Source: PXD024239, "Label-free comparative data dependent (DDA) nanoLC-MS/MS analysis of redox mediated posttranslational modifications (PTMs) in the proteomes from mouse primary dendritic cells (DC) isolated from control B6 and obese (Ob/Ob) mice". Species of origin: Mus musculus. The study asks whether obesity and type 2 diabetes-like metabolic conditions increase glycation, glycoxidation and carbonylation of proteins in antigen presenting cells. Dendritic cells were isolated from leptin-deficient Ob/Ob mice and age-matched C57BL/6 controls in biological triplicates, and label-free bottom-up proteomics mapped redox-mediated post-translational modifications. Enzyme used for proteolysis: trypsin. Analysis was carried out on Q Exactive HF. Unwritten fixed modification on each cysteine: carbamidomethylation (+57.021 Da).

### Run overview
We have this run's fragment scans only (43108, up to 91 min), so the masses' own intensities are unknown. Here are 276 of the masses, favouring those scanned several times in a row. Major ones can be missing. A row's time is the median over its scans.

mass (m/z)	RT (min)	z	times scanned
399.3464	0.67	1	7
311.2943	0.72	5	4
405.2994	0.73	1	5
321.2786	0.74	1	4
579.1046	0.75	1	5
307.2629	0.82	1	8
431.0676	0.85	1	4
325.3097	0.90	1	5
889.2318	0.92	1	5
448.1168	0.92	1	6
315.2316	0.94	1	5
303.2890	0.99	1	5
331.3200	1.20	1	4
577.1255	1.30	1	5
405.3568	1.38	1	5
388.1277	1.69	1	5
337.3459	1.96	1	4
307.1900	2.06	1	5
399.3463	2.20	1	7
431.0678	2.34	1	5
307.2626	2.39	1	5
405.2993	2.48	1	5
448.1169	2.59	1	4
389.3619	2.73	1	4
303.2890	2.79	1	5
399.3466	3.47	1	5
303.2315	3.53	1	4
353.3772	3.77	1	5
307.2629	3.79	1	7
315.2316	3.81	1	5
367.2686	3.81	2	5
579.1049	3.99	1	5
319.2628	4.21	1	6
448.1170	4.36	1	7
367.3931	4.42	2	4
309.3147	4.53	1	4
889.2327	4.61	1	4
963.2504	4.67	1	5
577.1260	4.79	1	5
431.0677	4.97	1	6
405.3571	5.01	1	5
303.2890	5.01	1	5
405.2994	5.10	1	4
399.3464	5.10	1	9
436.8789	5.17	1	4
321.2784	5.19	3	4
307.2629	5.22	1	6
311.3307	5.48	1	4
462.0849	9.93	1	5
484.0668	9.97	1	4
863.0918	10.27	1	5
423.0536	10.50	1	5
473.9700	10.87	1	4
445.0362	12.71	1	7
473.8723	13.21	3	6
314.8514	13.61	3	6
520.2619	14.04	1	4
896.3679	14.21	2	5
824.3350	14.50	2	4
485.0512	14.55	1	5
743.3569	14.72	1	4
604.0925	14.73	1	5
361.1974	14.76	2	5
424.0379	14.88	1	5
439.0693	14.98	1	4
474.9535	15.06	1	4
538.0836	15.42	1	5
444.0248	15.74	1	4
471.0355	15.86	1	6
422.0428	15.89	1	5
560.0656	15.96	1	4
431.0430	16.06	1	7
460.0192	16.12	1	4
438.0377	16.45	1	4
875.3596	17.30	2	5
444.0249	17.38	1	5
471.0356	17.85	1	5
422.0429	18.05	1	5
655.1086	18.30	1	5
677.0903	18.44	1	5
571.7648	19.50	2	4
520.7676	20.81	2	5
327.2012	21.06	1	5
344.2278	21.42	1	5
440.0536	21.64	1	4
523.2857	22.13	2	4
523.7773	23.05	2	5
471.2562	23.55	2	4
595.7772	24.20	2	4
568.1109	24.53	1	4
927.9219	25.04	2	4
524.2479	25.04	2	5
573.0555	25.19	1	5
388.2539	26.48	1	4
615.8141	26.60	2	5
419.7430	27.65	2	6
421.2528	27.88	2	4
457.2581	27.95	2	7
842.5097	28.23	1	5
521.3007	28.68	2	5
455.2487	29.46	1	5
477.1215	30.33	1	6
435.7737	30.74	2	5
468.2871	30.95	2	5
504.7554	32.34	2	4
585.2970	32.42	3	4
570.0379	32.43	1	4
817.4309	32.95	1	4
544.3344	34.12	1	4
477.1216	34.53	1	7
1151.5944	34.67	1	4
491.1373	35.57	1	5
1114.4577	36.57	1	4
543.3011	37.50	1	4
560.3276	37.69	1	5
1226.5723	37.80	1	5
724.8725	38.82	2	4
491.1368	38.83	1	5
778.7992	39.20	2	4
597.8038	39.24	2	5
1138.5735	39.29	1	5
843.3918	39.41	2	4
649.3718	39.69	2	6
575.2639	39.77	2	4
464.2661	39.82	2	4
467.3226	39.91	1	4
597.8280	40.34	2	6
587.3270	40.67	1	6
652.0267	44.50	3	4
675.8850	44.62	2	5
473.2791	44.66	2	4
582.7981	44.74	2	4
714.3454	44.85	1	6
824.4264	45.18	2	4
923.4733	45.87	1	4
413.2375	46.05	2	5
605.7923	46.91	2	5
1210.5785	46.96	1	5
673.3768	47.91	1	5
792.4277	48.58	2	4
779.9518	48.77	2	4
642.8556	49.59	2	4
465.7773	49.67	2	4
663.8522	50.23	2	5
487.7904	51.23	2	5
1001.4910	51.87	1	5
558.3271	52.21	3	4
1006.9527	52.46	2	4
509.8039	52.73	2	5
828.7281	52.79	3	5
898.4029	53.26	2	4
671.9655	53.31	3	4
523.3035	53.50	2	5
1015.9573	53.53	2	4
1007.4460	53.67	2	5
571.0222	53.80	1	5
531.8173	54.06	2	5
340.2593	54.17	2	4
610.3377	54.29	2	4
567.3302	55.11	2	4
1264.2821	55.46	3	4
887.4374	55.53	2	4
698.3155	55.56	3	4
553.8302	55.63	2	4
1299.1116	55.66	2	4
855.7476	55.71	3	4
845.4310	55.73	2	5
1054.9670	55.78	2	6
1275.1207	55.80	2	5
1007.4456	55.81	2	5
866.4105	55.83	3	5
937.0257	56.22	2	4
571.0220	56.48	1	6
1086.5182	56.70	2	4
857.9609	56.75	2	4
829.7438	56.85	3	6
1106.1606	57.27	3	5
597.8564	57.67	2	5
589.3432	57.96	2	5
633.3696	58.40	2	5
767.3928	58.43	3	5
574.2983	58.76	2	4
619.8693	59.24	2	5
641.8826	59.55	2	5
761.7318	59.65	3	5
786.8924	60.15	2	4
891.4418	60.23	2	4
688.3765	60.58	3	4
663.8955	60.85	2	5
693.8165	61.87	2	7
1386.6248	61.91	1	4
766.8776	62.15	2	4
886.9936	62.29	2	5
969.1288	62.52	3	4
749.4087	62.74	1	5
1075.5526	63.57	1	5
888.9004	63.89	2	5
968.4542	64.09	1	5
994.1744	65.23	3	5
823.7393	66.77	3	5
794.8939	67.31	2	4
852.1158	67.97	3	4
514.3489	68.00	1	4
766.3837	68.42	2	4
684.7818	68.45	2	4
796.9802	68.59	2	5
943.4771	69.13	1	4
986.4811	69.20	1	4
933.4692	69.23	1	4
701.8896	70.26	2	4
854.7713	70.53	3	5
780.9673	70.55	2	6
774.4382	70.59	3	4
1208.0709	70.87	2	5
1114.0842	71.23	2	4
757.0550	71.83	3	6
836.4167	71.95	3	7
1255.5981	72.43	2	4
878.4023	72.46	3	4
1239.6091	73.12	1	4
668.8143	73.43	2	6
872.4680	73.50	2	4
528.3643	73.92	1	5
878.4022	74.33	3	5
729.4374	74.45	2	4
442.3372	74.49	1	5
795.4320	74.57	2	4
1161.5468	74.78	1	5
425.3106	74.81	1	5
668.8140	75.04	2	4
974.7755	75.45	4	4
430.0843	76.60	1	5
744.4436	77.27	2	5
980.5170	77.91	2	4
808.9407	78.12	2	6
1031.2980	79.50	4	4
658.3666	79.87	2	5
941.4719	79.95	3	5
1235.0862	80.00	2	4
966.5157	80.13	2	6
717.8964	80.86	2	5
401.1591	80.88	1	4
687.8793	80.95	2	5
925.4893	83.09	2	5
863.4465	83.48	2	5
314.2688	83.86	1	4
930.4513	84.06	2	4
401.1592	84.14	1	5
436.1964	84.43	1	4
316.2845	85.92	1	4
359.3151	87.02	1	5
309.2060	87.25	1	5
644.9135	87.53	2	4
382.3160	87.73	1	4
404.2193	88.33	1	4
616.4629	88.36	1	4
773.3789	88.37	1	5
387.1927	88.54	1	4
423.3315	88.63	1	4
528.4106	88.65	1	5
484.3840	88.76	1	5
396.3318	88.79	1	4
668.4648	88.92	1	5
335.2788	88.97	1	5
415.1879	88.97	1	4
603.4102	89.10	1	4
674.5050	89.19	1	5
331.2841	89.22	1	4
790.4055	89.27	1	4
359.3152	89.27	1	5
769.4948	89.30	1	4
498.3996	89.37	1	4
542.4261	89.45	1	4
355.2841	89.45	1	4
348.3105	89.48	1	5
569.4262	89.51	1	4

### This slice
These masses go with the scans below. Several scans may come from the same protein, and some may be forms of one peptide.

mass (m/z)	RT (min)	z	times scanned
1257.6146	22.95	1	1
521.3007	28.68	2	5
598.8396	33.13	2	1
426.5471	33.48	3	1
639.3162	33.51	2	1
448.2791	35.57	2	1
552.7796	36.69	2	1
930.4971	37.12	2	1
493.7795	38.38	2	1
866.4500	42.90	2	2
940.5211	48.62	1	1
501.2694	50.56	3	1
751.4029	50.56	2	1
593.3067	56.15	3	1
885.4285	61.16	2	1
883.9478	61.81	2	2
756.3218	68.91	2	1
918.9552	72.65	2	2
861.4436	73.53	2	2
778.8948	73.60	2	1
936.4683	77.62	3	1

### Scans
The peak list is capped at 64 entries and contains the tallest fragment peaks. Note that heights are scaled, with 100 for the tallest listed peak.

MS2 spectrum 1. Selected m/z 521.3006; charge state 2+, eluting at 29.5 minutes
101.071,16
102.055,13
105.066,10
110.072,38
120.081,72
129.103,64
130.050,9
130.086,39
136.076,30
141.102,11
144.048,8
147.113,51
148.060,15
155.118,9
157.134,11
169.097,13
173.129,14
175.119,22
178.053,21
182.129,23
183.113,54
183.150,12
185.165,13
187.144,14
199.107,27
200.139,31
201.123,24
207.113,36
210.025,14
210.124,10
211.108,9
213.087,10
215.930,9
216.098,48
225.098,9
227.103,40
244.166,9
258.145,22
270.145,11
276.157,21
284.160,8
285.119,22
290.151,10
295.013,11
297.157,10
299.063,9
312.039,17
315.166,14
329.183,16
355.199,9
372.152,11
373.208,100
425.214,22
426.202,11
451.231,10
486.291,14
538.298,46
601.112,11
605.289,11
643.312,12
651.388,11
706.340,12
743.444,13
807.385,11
Candidate: QVSQLLPEK
Match confidence: 99%
Peak identities:
m/z 147.113: y1
m/z 276.157: y2
m/z 373.208: y3
m/z 486.291: y4
m/z 315.166: b3
m/z 129.103: y1-H2O
m/z 130.086: y1-NH3
m/z 258.145: y2-H2O
m/z 355.199: y3-H2O
m/z 210.124: b2-H2O
m/z 211.108: b2-NH3
m/z 297.157: b3-H2O
m/z 425.214: b4-H2O
m/z 426.202: b4-NH3
m/z 538.298: b5-H2O
m/z 651.388: b6-H2O
m/z 101.071: a1
m/z 200.139: a2
m/z 329.183: internal SQL
m/z 102.055: Imm-E

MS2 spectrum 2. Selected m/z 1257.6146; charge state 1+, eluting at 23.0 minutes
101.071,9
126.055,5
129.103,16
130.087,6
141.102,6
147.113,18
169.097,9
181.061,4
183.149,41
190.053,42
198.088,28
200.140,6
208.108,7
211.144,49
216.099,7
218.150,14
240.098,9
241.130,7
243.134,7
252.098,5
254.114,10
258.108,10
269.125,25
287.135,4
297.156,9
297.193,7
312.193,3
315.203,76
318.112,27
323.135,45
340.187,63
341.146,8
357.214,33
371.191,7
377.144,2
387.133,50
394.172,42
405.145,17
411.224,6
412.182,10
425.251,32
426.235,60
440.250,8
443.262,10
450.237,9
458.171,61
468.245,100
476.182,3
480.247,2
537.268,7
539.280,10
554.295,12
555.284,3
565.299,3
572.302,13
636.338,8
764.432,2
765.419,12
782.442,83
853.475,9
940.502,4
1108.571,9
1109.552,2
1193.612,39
Candidate: [+42.0106]-M[+15.9949]QSAPLEQPAK
Match confidence: 99%
Peak identities:
m/z 147.113: y1
m/z 218.150: y2
m/z 315.203: y3
m/z 443.262: y4
m/z 572.302: y5
m/z 782.442: y7
m/z 853.475: y8
m/z 940.502: y9
m/z 190.053: b1
m/z 318.112: b2
m/z 405.145: b3
m/z 476.182: b4
m/z 129.103: y1-H2O
m/z 200.140: y2-H2O
m/z 297.193: y3-H2O
m/z 425.251: y4-H2O
m/z 554.295: y5-H2O
m/z 764.432: y7-H2O
m/z 765.419: y7-NH3
m/z 254.114: b2-CH4SO
m/z 341.146: b3-CH4SO
m/z 412.182: b4-CH4SO
m/z 1193.612: precursor-CH4SO
m/z 269.125: internal QSA-H2O
m/z 287.135: internal QSA
m/z 297.156: internal QPA
m/z 340.187: internal PLE
m/z 371.191: internal LEQ
m/z 411.224: internal APLE
m/z 468.245: internal PLEQ
m/z 565.299: internal PLEQP
m/z 636.338: internal PLEQPA
m/z 101.071: Imm-Q

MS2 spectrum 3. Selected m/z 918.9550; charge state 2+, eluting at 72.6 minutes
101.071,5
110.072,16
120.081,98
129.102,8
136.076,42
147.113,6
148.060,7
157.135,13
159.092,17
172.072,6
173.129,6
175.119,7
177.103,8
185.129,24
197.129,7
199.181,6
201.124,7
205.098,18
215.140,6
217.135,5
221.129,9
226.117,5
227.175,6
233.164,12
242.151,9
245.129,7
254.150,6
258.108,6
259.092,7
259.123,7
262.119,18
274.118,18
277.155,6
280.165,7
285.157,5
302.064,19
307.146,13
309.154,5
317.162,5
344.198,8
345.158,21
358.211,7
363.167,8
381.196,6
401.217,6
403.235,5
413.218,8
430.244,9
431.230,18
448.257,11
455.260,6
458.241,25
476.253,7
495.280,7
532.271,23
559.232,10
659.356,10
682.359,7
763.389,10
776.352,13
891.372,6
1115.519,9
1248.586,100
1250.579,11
Candidate: IAGSFLPFLDEDRLED
Match confidence: 90%
Peak identities:
m/z 532.271: y4
m/z 776.352: y6
m/z 891.372: y7
m/z 1248.586: y10
m/z 185.129: b2
m/z 242.151: b3
m/z 476.253: b5
m/z 458.241: b5-H2O
m/z 157.135: a2
m/z 448.257: a5
m/z 363.167: internal AGSF
m/z 120.081: Imm-F

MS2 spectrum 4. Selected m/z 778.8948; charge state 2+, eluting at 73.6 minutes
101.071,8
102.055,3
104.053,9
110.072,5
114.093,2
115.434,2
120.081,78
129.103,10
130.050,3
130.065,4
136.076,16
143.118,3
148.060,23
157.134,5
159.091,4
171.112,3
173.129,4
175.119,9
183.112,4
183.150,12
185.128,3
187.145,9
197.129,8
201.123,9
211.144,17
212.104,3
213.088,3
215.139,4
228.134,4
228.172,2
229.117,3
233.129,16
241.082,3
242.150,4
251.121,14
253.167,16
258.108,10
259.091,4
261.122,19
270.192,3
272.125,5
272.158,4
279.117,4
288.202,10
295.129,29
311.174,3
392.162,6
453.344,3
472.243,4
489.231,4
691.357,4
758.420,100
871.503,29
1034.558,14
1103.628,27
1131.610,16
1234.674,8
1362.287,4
Candidate: LRPLYDIPYMFE
Match confidence: 99%
Peak identities:
m/z 148.060: y1
m/z 295.129: y2
m/z 270.192: b2
m/z 758.420: b6
m/z 871.503: b7
m/z 1131.610: b9
m/z 130.050: y1-H2O
m/z 253.167: b2-NH3
m/z 1103.628: a9
m/z 183.150: internal PL-CO
m/z 201.123: internal DI-CO
m/z 211.144: internal PL
m/z 229.117: internal DI
m/z 233.129: internal PY-CO
m/z 251.121: internal MF-CO
m/z 261.122: internal PY
m/z 279.117: internal MF
m/z 392.162: internal PYM
m/z 489.231: internal PLYD
m/z 102.055: Imm-E
m/z 104.053: Imm-M
m/z 120.081: Imm-F
m/z 136.076: Imm-Y

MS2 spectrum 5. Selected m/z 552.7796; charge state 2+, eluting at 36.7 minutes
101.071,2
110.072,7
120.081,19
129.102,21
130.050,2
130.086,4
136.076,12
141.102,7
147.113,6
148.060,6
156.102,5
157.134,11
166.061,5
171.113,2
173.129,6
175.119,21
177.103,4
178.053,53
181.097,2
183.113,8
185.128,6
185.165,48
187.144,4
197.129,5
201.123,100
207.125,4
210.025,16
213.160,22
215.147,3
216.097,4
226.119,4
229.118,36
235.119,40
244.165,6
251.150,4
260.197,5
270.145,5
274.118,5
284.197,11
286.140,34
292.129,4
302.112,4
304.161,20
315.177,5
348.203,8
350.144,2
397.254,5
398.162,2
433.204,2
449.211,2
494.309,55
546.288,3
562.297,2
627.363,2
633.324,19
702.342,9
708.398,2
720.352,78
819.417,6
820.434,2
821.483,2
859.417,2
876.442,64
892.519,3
Candidate: DLGVSSLEER
Match confidence: 99%
Peak identities:
m/z 175.119: y1
m/z 304.161: y2
m/z 433.204: y3
m/z 546.288: y4
m/z 633.324: y5
m/z 720.352: y6
m/z 819.417: y7
m/z 876.442: y8
m/z 229.118: b2
m/z 286.140: b3
m/z 702.342: y6-H2O
m/z 859.417: y8-NH3
m/z 201.123: a2
m/z 171.113: internal LG

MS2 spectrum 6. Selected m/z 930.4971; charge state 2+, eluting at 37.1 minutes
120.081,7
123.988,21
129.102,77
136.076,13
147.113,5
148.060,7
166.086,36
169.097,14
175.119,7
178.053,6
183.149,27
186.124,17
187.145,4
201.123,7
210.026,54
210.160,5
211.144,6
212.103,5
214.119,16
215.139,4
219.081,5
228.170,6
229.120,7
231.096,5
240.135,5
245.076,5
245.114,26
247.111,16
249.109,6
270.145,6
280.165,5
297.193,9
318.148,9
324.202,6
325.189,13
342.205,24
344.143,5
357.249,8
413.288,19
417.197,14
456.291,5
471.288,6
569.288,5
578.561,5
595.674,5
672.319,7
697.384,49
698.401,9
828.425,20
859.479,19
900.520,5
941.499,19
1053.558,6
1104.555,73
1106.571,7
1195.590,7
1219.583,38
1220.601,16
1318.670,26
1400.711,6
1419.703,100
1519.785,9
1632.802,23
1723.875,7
Candidate: KVNVTVDYIRPASPATE
Match confidence: 99%
Peak identities:
m/z 148.060: y1
m/z 249.109: y2
m/z 417.197: y4
m/z 672.319: y7
m/z 828.425: y8
m/z 941.499: y9
m/z 1104.555: y10
m/z 1219.583: y11
m/z 1318.670: y12
m/z 1419.703: y13
m/z 1632.802: y15
m/z 228.170: b2
m/z 231.096: y2-H2O
m/z 210.160: b2-H2O
m/z 211.144: b2-NH3
m/z 324.202: b3-H2O
m/z 325.189: b3-NH3
m/z 270.145: internal PAT
m/z 136.076: Imm-Y

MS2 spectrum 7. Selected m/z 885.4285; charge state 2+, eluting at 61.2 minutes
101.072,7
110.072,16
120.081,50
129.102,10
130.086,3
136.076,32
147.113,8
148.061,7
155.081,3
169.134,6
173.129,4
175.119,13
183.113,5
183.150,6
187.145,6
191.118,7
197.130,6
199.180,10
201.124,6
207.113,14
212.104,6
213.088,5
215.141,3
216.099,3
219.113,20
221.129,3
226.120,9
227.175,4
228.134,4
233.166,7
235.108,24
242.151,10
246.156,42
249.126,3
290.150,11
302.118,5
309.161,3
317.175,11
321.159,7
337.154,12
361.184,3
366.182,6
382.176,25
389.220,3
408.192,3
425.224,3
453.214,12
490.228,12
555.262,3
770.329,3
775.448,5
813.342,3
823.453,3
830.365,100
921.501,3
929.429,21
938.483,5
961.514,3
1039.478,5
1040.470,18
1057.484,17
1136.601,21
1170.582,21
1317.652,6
Candidate: YAFAFIQVPQDEDAR
Match confidence: 99%
Peak identities:
m/z 175.119: y1
m/z 246.156: y2
m/z 361.184: y3
m/z 490.228: y4
m/z 830.365: y7
m/z 929.429: y8
m/z 1057.484: y9
m/z 1170.582: y10
m/z 1317.652: y11
m/z 235.108: b2
m/z 382.176: b3
m/z 453.214: b4
m/z 813.342: y7-NH3
m/z 1039.478: y9-H2O
m/z 1040.470: y9-NH3
m/z 207.113: a2
m/z 169.134: internal VP-CO
m/z 191.118: internal AF-CO
m/z 197.130: internal VP
m/z 219.113: internal AF
m/z 226.120: internal PQ
m/z 228.134: internal QV
m/z 242.151: internal IQ
m/z 290.150: internal AFA
m/z 366.182: internal FAF
m/z 389.220: internal FIQ
m/z 101.072: Imm-Q
m/z 120.081: Imm-F
m/z 136.076: Imm-Y

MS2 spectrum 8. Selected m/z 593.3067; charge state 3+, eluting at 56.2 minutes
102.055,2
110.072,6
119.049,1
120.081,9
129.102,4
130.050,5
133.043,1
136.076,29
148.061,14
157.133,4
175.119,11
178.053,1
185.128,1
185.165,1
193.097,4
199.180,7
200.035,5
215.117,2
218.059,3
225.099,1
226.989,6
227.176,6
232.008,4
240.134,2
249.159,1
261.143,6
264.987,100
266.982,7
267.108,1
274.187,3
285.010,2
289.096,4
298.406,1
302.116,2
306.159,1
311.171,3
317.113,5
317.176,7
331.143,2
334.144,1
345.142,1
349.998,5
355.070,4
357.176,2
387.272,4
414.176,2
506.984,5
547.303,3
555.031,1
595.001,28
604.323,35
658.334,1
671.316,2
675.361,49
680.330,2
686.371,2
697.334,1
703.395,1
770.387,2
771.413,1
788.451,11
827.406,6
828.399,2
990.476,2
Candidate: FEHSLGVGYLAGCLVR
Match confidence: 99%
Peak identities:
m/z 175.119: y1
m/z 274.187: y2
m/z 387.272: y3
m/z 547.303: y4
m/z 604.323: y5
m/z 675.361: y6
m/z 788.451: y7
m/z 414.176: b3
m/z 671.316: b6
m/z 770.387: b7
m/z 827.406: b8
m/z 990.476: b9
m/z 658.334: y6-NH3
m/z 771.413: y7-NH3
m/z 289.096: internal AGC
m/z 331.143: internal GCL
m/z 102.055: Imm-E
m/z 110.072: Imm-H
m/z 120.081: Imm-F
m/z 133.043: Imm-C(cam)
m/z 136.076: Imm-Y

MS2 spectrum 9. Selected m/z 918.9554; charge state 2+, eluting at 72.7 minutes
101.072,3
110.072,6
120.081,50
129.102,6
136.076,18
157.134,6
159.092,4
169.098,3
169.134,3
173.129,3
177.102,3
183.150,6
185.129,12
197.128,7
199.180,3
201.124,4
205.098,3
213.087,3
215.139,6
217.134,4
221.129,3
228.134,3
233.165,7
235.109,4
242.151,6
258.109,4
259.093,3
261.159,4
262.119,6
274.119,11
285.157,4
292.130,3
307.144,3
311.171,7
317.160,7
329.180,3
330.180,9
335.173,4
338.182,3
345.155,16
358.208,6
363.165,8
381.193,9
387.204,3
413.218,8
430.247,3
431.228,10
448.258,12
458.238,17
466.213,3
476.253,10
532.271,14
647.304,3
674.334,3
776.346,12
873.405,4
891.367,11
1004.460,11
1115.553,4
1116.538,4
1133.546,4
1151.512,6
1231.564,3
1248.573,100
Same precursor as scan 3 and at about the same time. The peaks in common include scan 3's b2, b3, b5, y4, y6, y7 and y10.
Candidate: IAGSFLPFLDEDRLED
Match confidence: 99%
Peak identities:
m/z 532.271: y4
m/z 647.304: y5
m/z 776.346: y6
m/z 891.367: y7
m/z 1004.460: y8
m/z 1151.512: y9
m/z 1248.573: y10
m/z 185.129: b2
m/z 242.151: b3
m/z 329.180: b4
m/z 476.253: b5
m/z 1231.564: y10-NH3
m/z 311.171: b4-H2O
m/z 458.238: b5-H2O
m/z 157.134: a2
m/z 448.258: a5
m/z 233.165: internal FL-CO
m/z 235.109: internal SF
m/z 261.159: internal FL
m/z 274.119: internal GSF-H2O
m/z 292.130: internal GSF
m/z 363.165: internal AGSF
m/z 120.081: Imm-F

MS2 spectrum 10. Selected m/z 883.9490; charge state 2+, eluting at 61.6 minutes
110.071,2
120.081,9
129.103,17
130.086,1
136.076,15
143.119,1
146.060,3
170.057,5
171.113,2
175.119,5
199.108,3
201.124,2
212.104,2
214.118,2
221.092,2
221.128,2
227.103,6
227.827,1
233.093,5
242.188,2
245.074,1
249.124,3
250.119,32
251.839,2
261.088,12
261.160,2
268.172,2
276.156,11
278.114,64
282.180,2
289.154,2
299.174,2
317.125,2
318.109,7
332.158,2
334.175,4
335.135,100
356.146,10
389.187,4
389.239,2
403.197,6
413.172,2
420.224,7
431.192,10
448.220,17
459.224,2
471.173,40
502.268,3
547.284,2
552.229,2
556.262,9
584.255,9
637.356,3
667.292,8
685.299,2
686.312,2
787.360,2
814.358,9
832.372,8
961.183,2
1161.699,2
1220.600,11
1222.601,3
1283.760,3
Candidate: NYGLVPEEDITFIKE
Match confidence: 99%
Peak identities:
m/z 276.156: y2
m/z 389.239: y3
m/z 637.356: y5
m/z 1220.600: y10
m/z 278.114: b2
m/z 335.135: b3
m/z 448.220: b4
m/z 547.284: b5
m/z 261.088: b2-NH3
m/z 317.125: b3-H2O
m/z 318.109: b3-NH3
m/z 431.192: b4-NH3
m/z 250.119: a2
m/z 420.224: a4
m/z 143.119: internal GL-CO
m/z 171.113: internal GL
m/z 199.108: internal PE-CO
m/z 221.092: internal YG
m/z 221.128: internal TF-CO
m/z 227.103: internal PE
m/z 242.188: internal IK
m/z 249.124: internal TF
m/z 261.160: internal FI
m/z 334.175: internal YGL
m/z 356.146: internal PEE
m/z 471.173: internal PEED
m/z 584.255: internal PEEDI
m/z 120.081: Imm-F
m/z 136.076: Imm-Y

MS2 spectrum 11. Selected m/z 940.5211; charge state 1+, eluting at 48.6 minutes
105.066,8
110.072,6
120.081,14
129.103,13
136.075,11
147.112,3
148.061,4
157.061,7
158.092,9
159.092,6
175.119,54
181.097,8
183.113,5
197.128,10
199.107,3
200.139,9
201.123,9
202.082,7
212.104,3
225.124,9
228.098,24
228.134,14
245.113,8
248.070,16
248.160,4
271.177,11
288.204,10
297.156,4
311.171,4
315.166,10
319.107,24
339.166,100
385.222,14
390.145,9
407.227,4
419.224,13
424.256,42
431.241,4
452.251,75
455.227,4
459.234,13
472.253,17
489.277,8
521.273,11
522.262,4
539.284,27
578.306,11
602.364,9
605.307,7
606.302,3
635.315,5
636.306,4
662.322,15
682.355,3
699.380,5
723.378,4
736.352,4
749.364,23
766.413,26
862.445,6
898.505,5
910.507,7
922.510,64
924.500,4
Candidate: [-17.0265]-QINLSNIR
Match confidence: 99%
Peak identities:
m/z 175.119: y1
m/z 288.204: y2
m/z 489.277: y4
m/z 602.364: y5
m/z 225.124: b2
m/z 339.166: b3
m/z 452.251: b4
m/z 539.284: b5
m/z 766.413: b7
m/z 472.253: y4-NH3
m/z 699.380: y6-NH3
m/z 521.273: b5-H2O
m/z 522.262: b5-NH3
m/z 635.315: b6-H2O
m/z 636.306: b6-NH3
m/z 197.128: a2
m/z 311.171: a3
m/z 424.256: a4
m/z 922.510: precursor-H2O
m/z 183.113: internal LS-H2O
m/z 200.139: internal IN-CO
m/z 201.123: internal LS
m/z 202.082: internal SN
m/z 228.134: internal IN
m/z 297.156: internal NLS-H2O
m/z 315.166: internal NLS

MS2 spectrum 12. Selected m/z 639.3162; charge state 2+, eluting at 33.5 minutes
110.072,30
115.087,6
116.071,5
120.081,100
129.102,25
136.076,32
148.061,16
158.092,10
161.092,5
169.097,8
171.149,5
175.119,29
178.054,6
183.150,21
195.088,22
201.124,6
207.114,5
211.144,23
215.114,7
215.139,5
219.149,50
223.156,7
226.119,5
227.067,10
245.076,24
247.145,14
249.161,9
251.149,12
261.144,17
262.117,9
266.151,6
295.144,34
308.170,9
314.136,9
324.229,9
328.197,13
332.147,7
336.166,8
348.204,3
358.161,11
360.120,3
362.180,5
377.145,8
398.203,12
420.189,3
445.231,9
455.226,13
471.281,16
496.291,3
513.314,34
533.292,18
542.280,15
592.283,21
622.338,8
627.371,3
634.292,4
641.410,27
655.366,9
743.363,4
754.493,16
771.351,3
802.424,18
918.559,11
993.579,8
Candidate: VFNDPIHGHIE
Match confidence: 99%
Peak identities:
m/z 148.061: y1
m/z 261.144: y2
m/z 398.203: y3
m/z 455.226: y4
m/z 592.283: y5
m/z 802.424: y7
m/z 247.145: b2
m/z 219.149: a2
m/z 308.170: internal IHG
m/z 332.147: internal HGH
m/z 348.204: internal PIH
m/z 377.145: internal FND
m/z 445.231: internal IHGH
m/z 655.366: internal PIHGHI
m/z 110.072: Imm-H
m/z 120.081: Imm-F

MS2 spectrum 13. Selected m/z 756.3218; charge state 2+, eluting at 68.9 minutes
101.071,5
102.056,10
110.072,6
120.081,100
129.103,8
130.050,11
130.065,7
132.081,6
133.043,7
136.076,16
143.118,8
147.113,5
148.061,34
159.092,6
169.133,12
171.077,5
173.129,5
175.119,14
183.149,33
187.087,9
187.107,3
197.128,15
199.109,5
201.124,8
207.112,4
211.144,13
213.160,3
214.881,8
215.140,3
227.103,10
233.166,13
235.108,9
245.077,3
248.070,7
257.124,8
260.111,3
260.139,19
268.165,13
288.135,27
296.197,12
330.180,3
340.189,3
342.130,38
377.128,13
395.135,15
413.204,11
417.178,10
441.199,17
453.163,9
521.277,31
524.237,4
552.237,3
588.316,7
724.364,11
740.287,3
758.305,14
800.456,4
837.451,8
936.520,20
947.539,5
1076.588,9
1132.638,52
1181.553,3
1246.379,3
Candidate: TWEPEDVCSFLE
Match confidence: 60%
Also possible: another sequence or form (confidence 40%)
Peak identities:
m/z 148.061: y1
m/z 288.135: b2
m/z 417.178: b3
m/z 758.305: b6
m/z 130.050: y1-H2O
m/z 740.287: b6-H2O
m/z 260.139: a2
m/z 342.130: internal PED
m/z 441.199: internal PEDV
m/z 102.056: Imm-E
m/z 120.081: Imm-F
m/z 133.043: Imm-C(cam)
m/z 159.092: Imm-W

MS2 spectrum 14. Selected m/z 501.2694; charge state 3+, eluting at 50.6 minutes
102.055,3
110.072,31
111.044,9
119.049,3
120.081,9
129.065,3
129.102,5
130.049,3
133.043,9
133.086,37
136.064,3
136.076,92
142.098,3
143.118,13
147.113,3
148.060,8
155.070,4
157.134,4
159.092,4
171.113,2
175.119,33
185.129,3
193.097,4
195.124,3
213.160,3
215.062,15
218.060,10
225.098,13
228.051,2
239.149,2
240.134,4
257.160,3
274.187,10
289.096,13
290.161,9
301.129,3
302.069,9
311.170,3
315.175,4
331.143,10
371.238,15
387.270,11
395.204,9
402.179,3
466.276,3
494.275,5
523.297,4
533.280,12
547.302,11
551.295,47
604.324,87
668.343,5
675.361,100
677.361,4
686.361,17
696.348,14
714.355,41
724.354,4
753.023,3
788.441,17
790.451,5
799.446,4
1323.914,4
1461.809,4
Compared with scan 8, this peptide measures about 276.11 Da lighter. Shared peaks include scan 8's y1, y2, y3, y4, y5, y6 and y7. Shifted by that mass: that scan's b6 to 395.204 (b4 here), b7 to 494.275 (b5 here), b8 to 551.295 (b6 here), b9 to 714.355 (b7 here).
Candidate: HSLGVGYLAGCLVR
Match confidence: 99%
Peak identities:
m/z 175.119: y1
m/z 274.187: y2
m/z 387.270: y3
m/z 547.302: y4
m/z 604.324: y5
m/z 675.361: y6
m/z 788.441: y7
m/z 225.098: b2
m/z 395.204: b4
m/z 494.275: b5
m/z 551.295: b6
m/z 714.355: b7
m/z 257.160: y2-NH3
m/z 533.280: b6-H2O
m/z 696.348: b7-H2O
m/z 466.276: a5
m/z 523.297: a6
m/z 686.361: a7
m/z 129.065: internal AG
m/z 143.118: internal LG-CO
m/z 157.134: internal LA-CO
m/z 171.113: internal LG
m/z 185.129: internal LA
m/z 213.160: internal LV
m/z 218.060: internal GC
m/z 289.096: internal AGC
m/z 331.143: internal GCL
m/z 402.179: internal LAGC
m/z 110.072: Imm-H
m/z 133.043: Imm-C(cam)
m/z 136.076: Imm-Y

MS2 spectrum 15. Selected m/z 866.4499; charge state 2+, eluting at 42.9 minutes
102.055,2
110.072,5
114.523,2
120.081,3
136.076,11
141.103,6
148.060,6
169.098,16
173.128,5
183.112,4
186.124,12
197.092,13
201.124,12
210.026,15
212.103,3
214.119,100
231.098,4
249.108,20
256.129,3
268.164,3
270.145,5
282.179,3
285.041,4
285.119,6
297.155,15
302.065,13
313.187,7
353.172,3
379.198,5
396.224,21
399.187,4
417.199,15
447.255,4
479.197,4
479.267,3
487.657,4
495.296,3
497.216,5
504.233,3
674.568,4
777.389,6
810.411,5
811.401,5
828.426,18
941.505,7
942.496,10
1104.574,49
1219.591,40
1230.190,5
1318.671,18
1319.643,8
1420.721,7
Compared with scan 6, the neutral mass is about 128.09 Da lighter. Recurring here: that scan's y1, y2, y4, y8, y9, y10, y11 and y12.
Candidate: VNVTVDYIRPASPATE
Match confidence: 99%
Peak identities:
m/z 148.060: y1
m/z 249.108: y2
m/z 417.199: y4
m/z 504.233: y5
m/z 828.426: y8
m/z 941.505: y9
m/z 1104.574: y10
m/z 1219.591: y11
m/z 1318.671: y12
m/z 214.119: b2
m/z 313.187: b3
m/z 231.098: y2-H2O
m/z 399.187: y4-H2O
m/z 810.411: y8-H2O
m/z 811.401: y8-NH3
m/z 197.092: b2-NH3
m/z 396.224: b4-H2O
m/z 495.296: b5-H2O
m/z 186.124: a2
m/z 141.103: internal PA-CO
m/z 169.098: internal PA
m/z 173.128: internal VT-CO
m/z 183.112: internal VT-H2O
m/z 201.124: internal VT
m/z 256.129: internal PAS
m/z 270.145: internal PAT
m/z 102.055: Imm-E
m/z 136.076: Imm-Y

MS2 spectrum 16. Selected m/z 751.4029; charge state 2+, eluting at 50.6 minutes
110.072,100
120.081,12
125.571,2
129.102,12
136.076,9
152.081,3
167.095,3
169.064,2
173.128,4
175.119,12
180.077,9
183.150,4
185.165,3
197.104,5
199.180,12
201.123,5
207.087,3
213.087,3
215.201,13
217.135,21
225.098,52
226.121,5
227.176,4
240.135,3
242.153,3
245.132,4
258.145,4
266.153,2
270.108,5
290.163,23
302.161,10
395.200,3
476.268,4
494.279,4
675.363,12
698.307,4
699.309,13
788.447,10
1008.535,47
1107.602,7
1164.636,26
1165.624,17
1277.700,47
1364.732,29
Same neutral mass as scan 14, in a different charge state and at about the same time. Shared peaks include scan 14's b2, b4, b5, y1, y6 and y7.
Candidate: HSLGVGYLAGCLVR
Match confidence: 99%
Peak identities:
m/z 175.119: y1
m/z 675.363: y6
m/z 788.447: y7
m/z 1008.535: y9
m/z 1107.602: y10
m/z 1164.636: y11
m/z 1277.700: y12
m/z 1364.732: y13
m/z 225.098: b2
m/z 395.200: b4
m/z 494.279: b5
m/z 207.087: b2-H2O
m/z 476.268: b5-H2O
m/z 197.104: a2
m/z 173.128: internal SL-CO
m/z 201.123: internal SL
m/z 240.135: internal SLG-H2O
m/z 242.153: internal LAG
m/z 258.145: internal SLG
m/z 110.072: Imm-H
m/z 136.076: Imm-Y

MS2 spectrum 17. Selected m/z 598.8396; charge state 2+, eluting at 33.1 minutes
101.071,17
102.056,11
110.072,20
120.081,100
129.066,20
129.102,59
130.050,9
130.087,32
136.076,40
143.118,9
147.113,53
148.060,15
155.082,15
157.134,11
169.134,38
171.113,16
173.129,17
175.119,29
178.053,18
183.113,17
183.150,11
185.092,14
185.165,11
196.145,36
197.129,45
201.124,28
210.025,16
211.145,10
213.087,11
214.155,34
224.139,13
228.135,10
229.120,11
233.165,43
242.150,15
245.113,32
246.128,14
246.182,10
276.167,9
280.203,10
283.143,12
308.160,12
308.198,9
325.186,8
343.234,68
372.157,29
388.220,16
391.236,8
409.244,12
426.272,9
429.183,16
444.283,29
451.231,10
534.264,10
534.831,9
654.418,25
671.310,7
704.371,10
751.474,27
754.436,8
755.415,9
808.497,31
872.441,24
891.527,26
Candidate: QIM[+15.9949]GPPITPVK
Match confidence: 99%
Peak identities:
m/z 147.113: y1
m/z 246.182: y2
m/z 343.234: y3
m/z 444.283: y4
m/z 654.418: y6
m/z 751.474: y7
m/z 808.497: y8
m/z 242.150: b2
m/z 129.102: y1-H2O
m/z 130.087: y1-NH3
m/z 426.272: y4-H2O
m/z 891.527: y9-CH4SO
m/z 224.139: b2-H2O
m/z 325.186: b3-CH4SO
m/z 372.157: b3-NH3
m/z 429.183: b4-NH3
m/z 101.071: a1
m/z 214.155: a2
m/z 308.198: internal PPI
m/z 409.244: internal PPIT

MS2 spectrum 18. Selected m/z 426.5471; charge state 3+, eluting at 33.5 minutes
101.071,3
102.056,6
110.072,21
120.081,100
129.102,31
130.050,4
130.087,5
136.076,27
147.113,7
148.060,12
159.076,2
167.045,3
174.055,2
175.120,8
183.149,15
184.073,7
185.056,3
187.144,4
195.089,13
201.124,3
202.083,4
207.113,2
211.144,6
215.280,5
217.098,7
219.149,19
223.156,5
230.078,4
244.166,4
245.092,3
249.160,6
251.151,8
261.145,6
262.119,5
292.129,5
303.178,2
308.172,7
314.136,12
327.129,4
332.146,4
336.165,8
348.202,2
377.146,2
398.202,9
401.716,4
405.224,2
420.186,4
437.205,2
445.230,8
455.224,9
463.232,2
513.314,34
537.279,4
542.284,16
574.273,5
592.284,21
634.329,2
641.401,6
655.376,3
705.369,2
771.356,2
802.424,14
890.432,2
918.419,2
Same neutral mass as scan 12, in a different charge state and at about the same time. The peaks in common include scan 12's y1, y2, y3, y4, y5 and y7.
Candidate: VFNDPIHGHIE
Match confidence: 99%
Peak identities:
m/z 148.060: y1
m/z 261.145: y2
m/z 398.202: y3
m/z 455.224: y4
m/z 592.284: y5
m/z 705.369: y6
m/z 802.424: y7
m/z 401.716: y7++
m/z 130.050: y1-H2O
m/z 574.273: y5-H2O
m/z 219.149: a2
m/z 183.149: internal PI-CO
m/z 195.089: internal HG
m/z 202.083: internal ND-CO
m/z 211.144: internal PI
m/z 223.156: internal IH-CO
m/z 230.078: internal ND
m/z 251.151: internal IH
m/z 262.119: internal FN
m/z 308.172: internal IHG
m/z 327.129: internal NDP
m/z 332.146: internal HGH
m/z 348.202: internal PIH
m/z 377.146: internal FND
m/z 405.224: internal PIHG
m/z 445.230: internal IHGH
m/z 463.232: internal DPIH
m/z 542.284: internal PIHGH
m/z 102.056: Imm-E
m/z 110.072: Imm-H
m/z 120.081: Imm-F

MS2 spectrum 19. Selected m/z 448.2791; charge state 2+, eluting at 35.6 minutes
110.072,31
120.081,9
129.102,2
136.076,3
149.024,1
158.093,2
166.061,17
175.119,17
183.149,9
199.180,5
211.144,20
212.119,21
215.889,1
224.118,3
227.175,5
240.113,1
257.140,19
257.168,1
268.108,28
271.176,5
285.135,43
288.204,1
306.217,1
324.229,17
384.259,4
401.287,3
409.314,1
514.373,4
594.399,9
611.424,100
Candidate: FHPLLIR
Match confidence: 99%
Peak identities:
m/z 175.119: y1
m/z 288.204: y2
m/z 401.287: y3
m/z 514.373: y4
m/z 611.424: y5
m/z 306.217: y5++
m/z 285.135: b2
m/z 158.093: y1-NH3
m/z 271.176: y2-NH3
m/z 384.259: y3-NH3
m/z 594.399: y5-NH3
m/z 257.140: a2
m/z 183.149: internal PL-CO
m/z 199.180: internal LL-CO
m/z 211.144: internal PL
m/z 227.175: internal LL
m/z 324.229: internal PLL
m/z 110.072: Imm-H
m/z 120.081: Imm-F

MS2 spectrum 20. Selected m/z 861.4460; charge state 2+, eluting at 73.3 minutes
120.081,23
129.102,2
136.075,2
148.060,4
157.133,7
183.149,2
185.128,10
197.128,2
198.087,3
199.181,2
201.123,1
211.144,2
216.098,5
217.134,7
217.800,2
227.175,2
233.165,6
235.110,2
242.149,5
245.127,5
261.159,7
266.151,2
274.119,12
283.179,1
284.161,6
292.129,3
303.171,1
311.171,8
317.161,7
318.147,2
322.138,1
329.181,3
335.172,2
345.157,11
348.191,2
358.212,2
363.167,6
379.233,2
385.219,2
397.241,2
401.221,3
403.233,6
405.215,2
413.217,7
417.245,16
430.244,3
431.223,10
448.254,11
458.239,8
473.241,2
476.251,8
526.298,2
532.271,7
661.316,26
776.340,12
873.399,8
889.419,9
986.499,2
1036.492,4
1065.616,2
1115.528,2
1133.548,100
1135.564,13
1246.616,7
Against scan 3, the neutral mass is about 115.02 Da lighter. Recurring here: that scan's b2, b3 and b5. Shifted by that mass: that scan's y4 to 417.245 (y3 here), y7 to 776.340 (y6 here), y10 to 1133.548 (y9 here).
Candidate: IAGSFLPFLDEDRLE
Match confidence: 90%
Peak identities:
m/z 148.060: y1
m/z 417.245: y3
m/z 532.271: y4
m/z 661.316: y5
m/z 776.340: y6
m/z 889.419: y7
m/z 1036.492: y8
m/z 1133.548: y9
m/z 1246.616: y10
m/z 185.128: b2
m/z 242.149: b3
m/z 329.181: b4
m/z 476.251: b5
m/z 1115.528: y9-H2O
m/z 311.171: b4-H2O
m/z 458.239: b5-H2O
m/z 157.133: a2
m/z 448.254: a5
m/z 183.149: internal LP-CO
m/z 198.087: internal AGS-H2O
m/z 211.144: internal LP
m/z 216.098: internal AGS
m/z 217.134: internal PF-CO
m/z 233.165: internal FL-CO
m/z 245.127: internal PF
m/z 261.159: internal FL
m/z 274.119: internal GSF-H2O
m/z 292.129: internal GSF
m/z 348.191: internal SFL
m/z 358.212: internal FLP
m/z 363.167: internal AGSF
m/z 385.219: internal DRL
m/z 405.215: internal GSFL
m/z 473.241: internal PFLD
m/z 120.081: Imm-F

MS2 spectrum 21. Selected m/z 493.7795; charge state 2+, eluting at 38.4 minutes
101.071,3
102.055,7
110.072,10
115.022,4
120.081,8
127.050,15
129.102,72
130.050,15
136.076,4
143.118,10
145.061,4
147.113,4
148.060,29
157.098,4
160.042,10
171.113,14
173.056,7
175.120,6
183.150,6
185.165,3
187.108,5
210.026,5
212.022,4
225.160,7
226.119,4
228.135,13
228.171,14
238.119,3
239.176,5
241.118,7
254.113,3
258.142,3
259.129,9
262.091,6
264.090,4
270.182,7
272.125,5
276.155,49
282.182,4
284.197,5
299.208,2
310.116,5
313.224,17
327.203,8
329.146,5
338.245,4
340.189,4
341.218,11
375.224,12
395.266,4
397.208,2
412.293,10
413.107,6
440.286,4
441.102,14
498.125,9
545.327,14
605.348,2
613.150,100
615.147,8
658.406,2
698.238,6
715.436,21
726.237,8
Candidate: GDVGLGLVKE
Match confidence: 99%
Peak identities:
m/z 148.060: y1
m/z 276.155: y2
m/z 375.224: y3
m/z 545.327: y5
m/z 658.406: y6
m/z 715.436: y7
m/z 173.056: b2
m/z 272.125: b3
m/z 329.146: b4
m/z 130.050: y1-H2O
m/z 258.142: y2-H2O
m/z 259.129: y2-NH3
m/z 254.113: b3-H2O
m/z 145.061: a2
m/z 228.135: internal GLG
m/z 270.182: internal VGL
m/z 284.197: internal LGL
m/z 327.203: internal VGLG
m/z 341.218: internal GLGL
m/z 102.055: Imm-E

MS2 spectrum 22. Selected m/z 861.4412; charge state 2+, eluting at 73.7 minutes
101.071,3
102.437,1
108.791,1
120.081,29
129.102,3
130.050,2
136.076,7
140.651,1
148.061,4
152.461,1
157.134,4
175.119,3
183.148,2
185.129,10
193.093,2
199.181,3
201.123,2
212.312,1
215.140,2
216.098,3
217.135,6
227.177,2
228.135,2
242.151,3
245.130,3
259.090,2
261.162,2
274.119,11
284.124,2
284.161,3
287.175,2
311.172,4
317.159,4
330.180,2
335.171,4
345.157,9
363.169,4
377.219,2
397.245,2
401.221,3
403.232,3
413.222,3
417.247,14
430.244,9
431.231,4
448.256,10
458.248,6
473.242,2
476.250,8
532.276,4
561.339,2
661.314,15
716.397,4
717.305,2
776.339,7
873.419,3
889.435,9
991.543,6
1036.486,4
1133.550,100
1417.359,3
The same precursor as scan 20 and at about the same time. Shared peaks include that scan's y1, y3, y4, y5, y6, y7, y8 and y9.
Candidate: IAGSFLPFLDEDRLE
Match confidence: 99%
Peak identities:
m/z 148.061: y1
m/z 417.247: y3
m/z 532.276: y4
m/z 661.314: y5
m/z 776.339: y6
m/z 889.435: y7
m/z 1036.486: y8
m/z 1133.550: y9
m/z 185.129: b2
m/z 242.151: b3
m/z 476.250: b5
m/z 130.050: y1-H2O
m/z 311.172: b4-H2O
m/z 458.248: b5-H2O
m/z 157.134: a2
m/z 448.256: a5
m/z 216.098: internal AGS
m/z 217.135: internal PF-CO
m/z 245.130: internal PF
m/z 261.162: internal FL
m/z 363.169: internal AGSF
m/z 473.242: internal PFLD
m/z 120.081: Imm-F

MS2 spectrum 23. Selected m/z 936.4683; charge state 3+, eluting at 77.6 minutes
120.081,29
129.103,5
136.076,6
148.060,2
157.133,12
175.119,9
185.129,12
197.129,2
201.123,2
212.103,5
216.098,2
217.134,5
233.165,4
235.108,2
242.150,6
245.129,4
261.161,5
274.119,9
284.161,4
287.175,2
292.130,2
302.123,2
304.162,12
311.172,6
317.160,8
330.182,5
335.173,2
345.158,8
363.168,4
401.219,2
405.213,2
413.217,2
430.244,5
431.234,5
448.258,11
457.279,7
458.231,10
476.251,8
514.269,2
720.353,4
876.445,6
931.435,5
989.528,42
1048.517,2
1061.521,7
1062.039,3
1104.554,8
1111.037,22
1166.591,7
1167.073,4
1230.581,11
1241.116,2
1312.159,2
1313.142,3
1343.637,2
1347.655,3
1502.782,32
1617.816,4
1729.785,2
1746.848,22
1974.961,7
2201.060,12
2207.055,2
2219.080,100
Relative to scan 9, the neutral mass is about 970.49 Da heavier. The peaks in common include that scan's b2, b3 and b5. Moved by the same mass: that scan's y4 to 1502.782 (y13 here), y5 to 1617.816 (y14 here), y6 to 1746.848 (y15 here), y8 to 1974.961 (y17 here), y10 to 2219.080 (y19 here).
Candidate: IAGSFLPFLDEDRLEDLGVSSLEER
Match confidence: 90%
Peak identities:
m/z 175.119: y1
m/z 304.162: y2
m/z 317.160: y5++
m/z 720.353: y6
m/z 876.445: y8
m/z 989.528: y9
m/z 1104.554: y10
m/z 1502.782: y13
m/z 1617.816: y14
m/z 1746.848: y15
m/z 931.435: y16++
m/z 1974.961: y17
m/z 1061.521: y18++
m/z 2219.080: y19
m/z 1166.591: y20++
m/z 1312.159: y23++
m/z 1347.655: y24++
m/z 185.129: b2
m/z 242.150: b3
m/z 476.251: b5
m/z 2201.060: y19-H2O
m/z 311.172: b4-H2O
m/z 157.133: a2
m/z 448.258: a5
m/z 201.123: internal SL
m/z 216.098: internal AGS
m/z 217.134: internal PF-CO
m/z 233.165: internal FL-CO
m/z 235.108: internal SF
m/z 245.129: internal PF
m/z 261.161: internal FL
m/z 274.119: internal GSF-H2O
m/z 292.130: internal GSF
m/z 363.168: internal AGSF
m/z 405.213: internal GSFL
m/z 120.081: Imm-F

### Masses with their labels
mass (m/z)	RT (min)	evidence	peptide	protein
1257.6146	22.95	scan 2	[+42.0106]-M[+15.9949]QSAPLEQPAK	Samhd1
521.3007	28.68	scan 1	QVSQLLPEK	Samhd1
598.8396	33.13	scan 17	QIM[+15.9949]GPPITPVK	Samhd1
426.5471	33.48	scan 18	VFNDPIHGHIE	Samhd1
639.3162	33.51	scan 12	VFNDPIHGHIE	Samhd1
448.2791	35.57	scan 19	FHPLLIR	Samhd1
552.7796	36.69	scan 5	DLGVSSLEER	Samhd1
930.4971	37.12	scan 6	KVNVTVDYIRPASPATE	Snd1
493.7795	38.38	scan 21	GDVGLGLVKE	Snd1
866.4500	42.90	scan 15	VNVTVDYIRPASPATE	Snd1
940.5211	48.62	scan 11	[-17.0265]-QINLSNIR	Snd1
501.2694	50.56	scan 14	HSLGVGYLAGCLVR	Samhd1
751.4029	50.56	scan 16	HSLGVGYLAGCLVR	Samhd1
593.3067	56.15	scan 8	FEHSLGVGYLAGCLVR	Samhd1
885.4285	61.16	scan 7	YAFAFIQVPQDEDAR	Snd1
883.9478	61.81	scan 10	NYGLVPEEDITFIKE	Samhd1
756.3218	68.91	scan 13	TWEPEDVCSFLE (uncertain)	Samhd1, if the peptide is right
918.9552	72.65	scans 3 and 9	IAGSFLPFLDEDRLED	Samhd1
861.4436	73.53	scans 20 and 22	IAGSFLPFLDEDRLE	Samhd1
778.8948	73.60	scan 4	LRPLYDIPYMFE	Snd1
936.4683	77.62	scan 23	IAGSFLPFLDEDRLEDLGVSSLEER	Samhd1

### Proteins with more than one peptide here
- Scans 1, 2, 3, 5, 8, 9, 10, 12, 14, 16, 17, 18, 19, 20, 22 and 23: 12 peptides of Deoxynucleoside triphosphate triphosphohydrolase SAMHD1 (Samhd1, Q60710). These scans cover residues 32-42, 105-129, 149-166, 197-212, 288-313 and 578-586 of its 658 residues. Scan 13 may belong here too.
- Scans 4, 6, 7, 11, 15 and 21: 6 peptides of Staphylococcal nuclease domain-containing protein 1 (Snd1, Q78PY7). These scans cover residues 48-55, 390-401, 414-430, 796-810 and 849-858 of its 910 residues.